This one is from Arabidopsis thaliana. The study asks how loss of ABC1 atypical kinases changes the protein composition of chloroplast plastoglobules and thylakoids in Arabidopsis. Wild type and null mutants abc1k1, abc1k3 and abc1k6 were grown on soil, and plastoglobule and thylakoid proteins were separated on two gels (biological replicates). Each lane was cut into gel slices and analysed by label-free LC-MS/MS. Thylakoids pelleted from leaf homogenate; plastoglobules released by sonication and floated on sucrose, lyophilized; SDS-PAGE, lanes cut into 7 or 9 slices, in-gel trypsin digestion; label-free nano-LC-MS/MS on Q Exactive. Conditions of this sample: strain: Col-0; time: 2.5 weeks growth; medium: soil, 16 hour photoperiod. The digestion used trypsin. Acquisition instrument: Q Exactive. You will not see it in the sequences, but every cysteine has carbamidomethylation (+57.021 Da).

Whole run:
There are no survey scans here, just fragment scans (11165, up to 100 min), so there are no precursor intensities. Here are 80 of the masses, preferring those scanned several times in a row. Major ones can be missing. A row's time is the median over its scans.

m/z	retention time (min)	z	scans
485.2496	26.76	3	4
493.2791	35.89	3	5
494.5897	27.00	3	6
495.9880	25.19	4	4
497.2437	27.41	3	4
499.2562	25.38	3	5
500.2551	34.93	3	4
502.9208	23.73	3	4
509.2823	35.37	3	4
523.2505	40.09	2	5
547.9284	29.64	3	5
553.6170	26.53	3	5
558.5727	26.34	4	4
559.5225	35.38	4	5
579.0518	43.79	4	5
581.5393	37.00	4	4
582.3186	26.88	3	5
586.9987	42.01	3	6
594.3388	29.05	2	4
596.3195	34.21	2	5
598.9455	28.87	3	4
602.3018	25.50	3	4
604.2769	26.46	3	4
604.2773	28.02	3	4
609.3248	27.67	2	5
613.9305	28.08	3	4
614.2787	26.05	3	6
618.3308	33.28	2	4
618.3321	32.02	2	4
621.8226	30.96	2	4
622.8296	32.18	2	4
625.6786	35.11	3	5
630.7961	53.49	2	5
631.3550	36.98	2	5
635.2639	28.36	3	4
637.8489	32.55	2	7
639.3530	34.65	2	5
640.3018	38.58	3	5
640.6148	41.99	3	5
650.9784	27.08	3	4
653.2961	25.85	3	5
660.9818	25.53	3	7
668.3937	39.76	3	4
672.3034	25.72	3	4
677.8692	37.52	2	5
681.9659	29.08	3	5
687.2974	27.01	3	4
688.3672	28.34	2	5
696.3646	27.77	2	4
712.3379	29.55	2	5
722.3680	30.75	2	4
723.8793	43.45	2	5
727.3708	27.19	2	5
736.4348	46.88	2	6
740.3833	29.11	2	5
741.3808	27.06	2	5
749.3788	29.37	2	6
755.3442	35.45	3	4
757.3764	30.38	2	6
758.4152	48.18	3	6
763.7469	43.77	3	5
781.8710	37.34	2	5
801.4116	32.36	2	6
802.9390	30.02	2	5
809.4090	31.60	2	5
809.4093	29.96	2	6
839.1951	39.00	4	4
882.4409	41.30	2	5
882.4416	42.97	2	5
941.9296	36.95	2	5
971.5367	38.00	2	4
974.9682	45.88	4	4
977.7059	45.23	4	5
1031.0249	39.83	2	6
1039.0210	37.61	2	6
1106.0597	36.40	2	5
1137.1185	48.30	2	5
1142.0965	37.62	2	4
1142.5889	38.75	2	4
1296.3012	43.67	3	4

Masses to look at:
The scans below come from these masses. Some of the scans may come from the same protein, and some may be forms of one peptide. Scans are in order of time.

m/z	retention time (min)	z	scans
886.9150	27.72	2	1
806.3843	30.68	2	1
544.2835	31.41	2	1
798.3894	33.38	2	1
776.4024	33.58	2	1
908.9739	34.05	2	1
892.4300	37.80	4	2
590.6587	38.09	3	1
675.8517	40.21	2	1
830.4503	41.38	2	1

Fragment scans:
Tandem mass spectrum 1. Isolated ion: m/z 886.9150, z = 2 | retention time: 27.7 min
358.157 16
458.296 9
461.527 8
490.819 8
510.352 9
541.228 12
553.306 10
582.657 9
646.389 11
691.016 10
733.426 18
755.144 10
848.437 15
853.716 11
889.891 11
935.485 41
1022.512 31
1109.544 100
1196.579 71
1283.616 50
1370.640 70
ID: IDSSSSSSSSDSTSLGIR - near certain
Peak annotations: [(646.389, "y6"), (733.426, "y7"), (935.485, "y9"), (1022.512, "y10"), (1109.544, "y11"), (1196.579, "y12"), (1283.616, "y13"), (1370.640, "y14")]

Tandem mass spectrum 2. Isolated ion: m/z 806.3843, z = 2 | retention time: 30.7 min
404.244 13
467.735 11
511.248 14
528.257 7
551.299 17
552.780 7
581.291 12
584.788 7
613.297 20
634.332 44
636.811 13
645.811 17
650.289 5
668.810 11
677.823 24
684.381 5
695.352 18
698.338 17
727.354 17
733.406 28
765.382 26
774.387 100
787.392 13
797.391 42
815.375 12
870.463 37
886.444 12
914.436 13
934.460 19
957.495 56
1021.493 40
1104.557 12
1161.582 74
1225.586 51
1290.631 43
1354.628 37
ID: GTVEGFSHVM(ox)FATGR - near certain
Peak annotations: [(551.299, "y5"), (698.338, "y6"), (797.391, "y7"), (934.460, "y8"), (467.735, "y8++"), (1021.493, "y9"), (511.248, "y9++"), (584.788, "y10++"), (1225.586, "y11"), (613.297, "y11++"), (1354.628, "y12"), (677.823, "y12++"), (727.354, "y13++"), (815.375, "b8"), (914.436, "b9"), (634.332, "y6-CH4SO"), (733.406, "y7-CH4SO"), (870.463, "y8-CH4SO"), (957.495, "y9-CH4SO"), (1161.582, "y11-CH4SO"), (1290.631, "y12-CH4SO"), (668.810, "y12-H2O++"), (695.352, "y13-CH4SO++"), (886.444, "a9"), (774.387, "precursor-CH4SO++")]

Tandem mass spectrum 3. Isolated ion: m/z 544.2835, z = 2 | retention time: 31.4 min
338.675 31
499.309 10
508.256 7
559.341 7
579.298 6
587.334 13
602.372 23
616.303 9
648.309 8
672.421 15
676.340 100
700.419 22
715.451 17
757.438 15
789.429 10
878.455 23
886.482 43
ID: NSPLPAAFDR - near certain
Peak annotations: [(508.256, "y4"), (579.298, "y5"), (676.340, "y6"), (338.675, "y6++"), (789.429, "y7"), (886.482, "y8")]

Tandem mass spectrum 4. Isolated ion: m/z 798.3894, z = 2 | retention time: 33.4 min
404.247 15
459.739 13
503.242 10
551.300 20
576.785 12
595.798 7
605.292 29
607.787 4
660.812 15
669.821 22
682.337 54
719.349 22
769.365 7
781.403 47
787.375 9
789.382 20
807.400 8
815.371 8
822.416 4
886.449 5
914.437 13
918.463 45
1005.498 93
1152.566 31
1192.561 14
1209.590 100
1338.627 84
Compared with scan 2, the neutral mass is about 15.99 Da lighter. The peaks in common include that scan's b8, b9 and y5. Moved by the same mass, divided by the ion's charge: that scan's y6 to 682.337, y7 to 781.403, y8 to 918.463, y8++ to 459.739, y9 to 1005.498.
ID: GTVEGFSHVMFATGR - near certain
Peak annotations: [(551.300, "y5"), (682.337, "y6"), (781.403, "y7"), (918.463, "y8"), (459.739, "y8++"), (1005.498, "y9"), (503.242, "y9++"), (1152.566, "y10"), (576.785, "y10++"), (1209.590, "y11"), (605.292, "y11++"), (1338.627, "y12"), (669.821, "y12++"), (719.349, "y13++"), (815.371, "b8"), (914.437, "b9"), (1192.561, "b11"), (660.812, "y12-H2O++"), (787.375, "a8"), (886.449, "a9"), (789.382, "precursor-H2O++")]

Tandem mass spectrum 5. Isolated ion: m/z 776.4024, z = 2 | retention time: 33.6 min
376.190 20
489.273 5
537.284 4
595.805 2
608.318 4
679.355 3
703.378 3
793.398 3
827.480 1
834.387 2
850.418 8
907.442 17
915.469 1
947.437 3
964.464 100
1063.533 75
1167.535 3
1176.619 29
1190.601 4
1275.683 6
ID: EFVIVGGGNAAGYAAR - near certain
Peak annotations: [(537.284, "y5"), (608.318, "y6"), (679.355, "y7"), (793.398, "y8"), (850.418, "y9"), (907.442, "y10"), (964.464, "y11"), (1063.533, "y12"), (1176.619, "y13"), (1275.683, "y14"), (376.190, "b3"), (489.273, "b4"), (947.437, "y11-NH3")]

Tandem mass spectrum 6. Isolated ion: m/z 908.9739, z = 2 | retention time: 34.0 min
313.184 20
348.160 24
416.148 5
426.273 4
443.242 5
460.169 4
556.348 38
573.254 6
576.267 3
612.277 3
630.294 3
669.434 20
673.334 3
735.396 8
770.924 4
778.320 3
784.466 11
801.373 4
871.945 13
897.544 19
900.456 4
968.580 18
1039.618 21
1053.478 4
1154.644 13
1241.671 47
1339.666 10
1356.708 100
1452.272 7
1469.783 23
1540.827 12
ID: EFAIDSDAALDLPSKPK - near certain
Peak annotations: [(556.348, "y5"), (669.434, "y6"), (784.466, "y7"), (897.544, "y8"), (968.580, "y9"), (1039.618, "y10"), (1154.644, "y11"), (1241.671, "y12"), (1356.708, "y13"), (1469.783, "y14"), (735.396, "y14++"), (1540.827, "y15"), (770.924, "y15++"), (348.160, "b3"), (576.267, "b5"), (778.320, "b7"), (1339.666, "y13-NH3"), (900.456, "precursor-NH3++"), (426.273, "LPSK internal")]

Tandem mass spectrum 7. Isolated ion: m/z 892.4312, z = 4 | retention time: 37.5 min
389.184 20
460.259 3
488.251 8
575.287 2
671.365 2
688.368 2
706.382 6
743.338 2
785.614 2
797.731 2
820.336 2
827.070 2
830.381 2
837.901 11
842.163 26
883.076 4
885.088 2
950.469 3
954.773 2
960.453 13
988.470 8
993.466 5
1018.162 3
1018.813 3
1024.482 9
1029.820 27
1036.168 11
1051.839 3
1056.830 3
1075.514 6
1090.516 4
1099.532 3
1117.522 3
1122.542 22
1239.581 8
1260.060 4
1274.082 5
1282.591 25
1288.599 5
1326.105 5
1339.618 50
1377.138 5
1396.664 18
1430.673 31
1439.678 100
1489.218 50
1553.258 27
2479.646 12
ID: no reliable match

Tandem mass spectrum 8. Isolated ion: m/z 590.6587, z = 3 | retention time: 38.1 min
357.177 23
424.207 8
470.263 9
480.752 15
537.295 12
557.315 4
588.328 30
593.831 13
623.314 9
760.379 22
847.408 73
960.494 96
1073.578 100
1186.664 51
ID: NIENIIILSGDHLYR - very likely
Peak annotations: [(588.328, "y4"), (760.379, "y6"), (847.408, "y7"), (424.207, "y7++"), (960.494, "y8"), (480.752, "y8++"), (1073.578, "y9"), (537.295, "y9++"), (1186.664, "y10"), (593.831, "y10++"), (357.177, "b3"), (470.263, "IENI internal")]

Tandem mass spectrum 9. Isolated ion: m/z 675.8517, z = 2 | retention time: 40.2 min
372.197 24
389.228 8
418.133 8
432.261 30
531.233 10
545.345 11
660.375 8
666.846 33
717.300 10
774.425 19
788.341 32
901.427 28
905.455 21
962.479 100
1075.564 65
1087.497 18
ID: QFLGMNDLWVK - near certain
Peak annotations: [(432.261, "y3"), (545.345, "y4"), (660.375, "y5"), (774.425, "y6"), (905.455, "y7"), (962.479, "y8"), (1075.564, "y9"), (372.197, "b3-NH3"), (788.341, "b7-H2O"), (901.427, "b8-H2O"), (1087.497, "b9-H2O"), (666.846, "precursor-H2O++")]

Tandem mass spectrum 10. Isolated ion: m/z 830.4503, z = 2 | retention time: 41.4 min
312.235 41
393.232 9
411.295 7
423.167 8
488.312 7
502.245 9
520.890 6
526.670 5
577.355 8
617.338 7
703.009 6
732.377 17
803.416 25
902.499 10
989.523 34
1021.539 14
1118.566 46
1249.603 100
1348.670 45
ID: VVLVMESVADELVEK - near certain
Peak annotations: [(488.312, "y4"), (732.377, "y6"), (803.416, "y7"), (902.499, "y8"), (989.523, "y9"), (1118.566, "y10"), (1249.603, "y11"), (1348.670, "y12"), (411.295, "b4")]

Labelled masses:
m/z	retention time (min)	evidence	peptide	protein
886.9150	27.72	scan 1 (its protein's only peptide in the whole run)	IDSSSSSSSSDSTSLGIR	MRS2-11 (rests on one peptide)
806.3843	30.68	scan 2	GTVEGFSHVM(ox)FATGR	EMB2360
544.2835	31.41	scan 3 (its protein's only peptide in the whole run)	NSPLPAAFDR	LCYB (rests on one peptide)
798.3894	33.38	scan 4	GTVEGFSHVMFATGR	EMB2360
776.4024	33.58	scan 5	EFVIVGGGNAAGYAAR	MDAR5
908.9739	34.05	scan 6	EFAIDSDAALDLPSKPK	EMB2360
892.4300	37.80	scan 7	no label	-
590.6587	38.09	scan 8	NIENIIILSGDHLYR	APL3 (or a close relative)
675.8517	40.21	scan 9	QFLGMNDLWVK	TS1
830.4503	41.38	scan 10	VVLVMESVADELVEK	ALDH11A3

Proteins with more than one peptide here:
- Scans 2, 4 and 6: 2 peptides of Glutathione reductase, chloroplastic (EMB2360, P42770). These scans cover residues 245-261 and 342-356 of its 565 residues.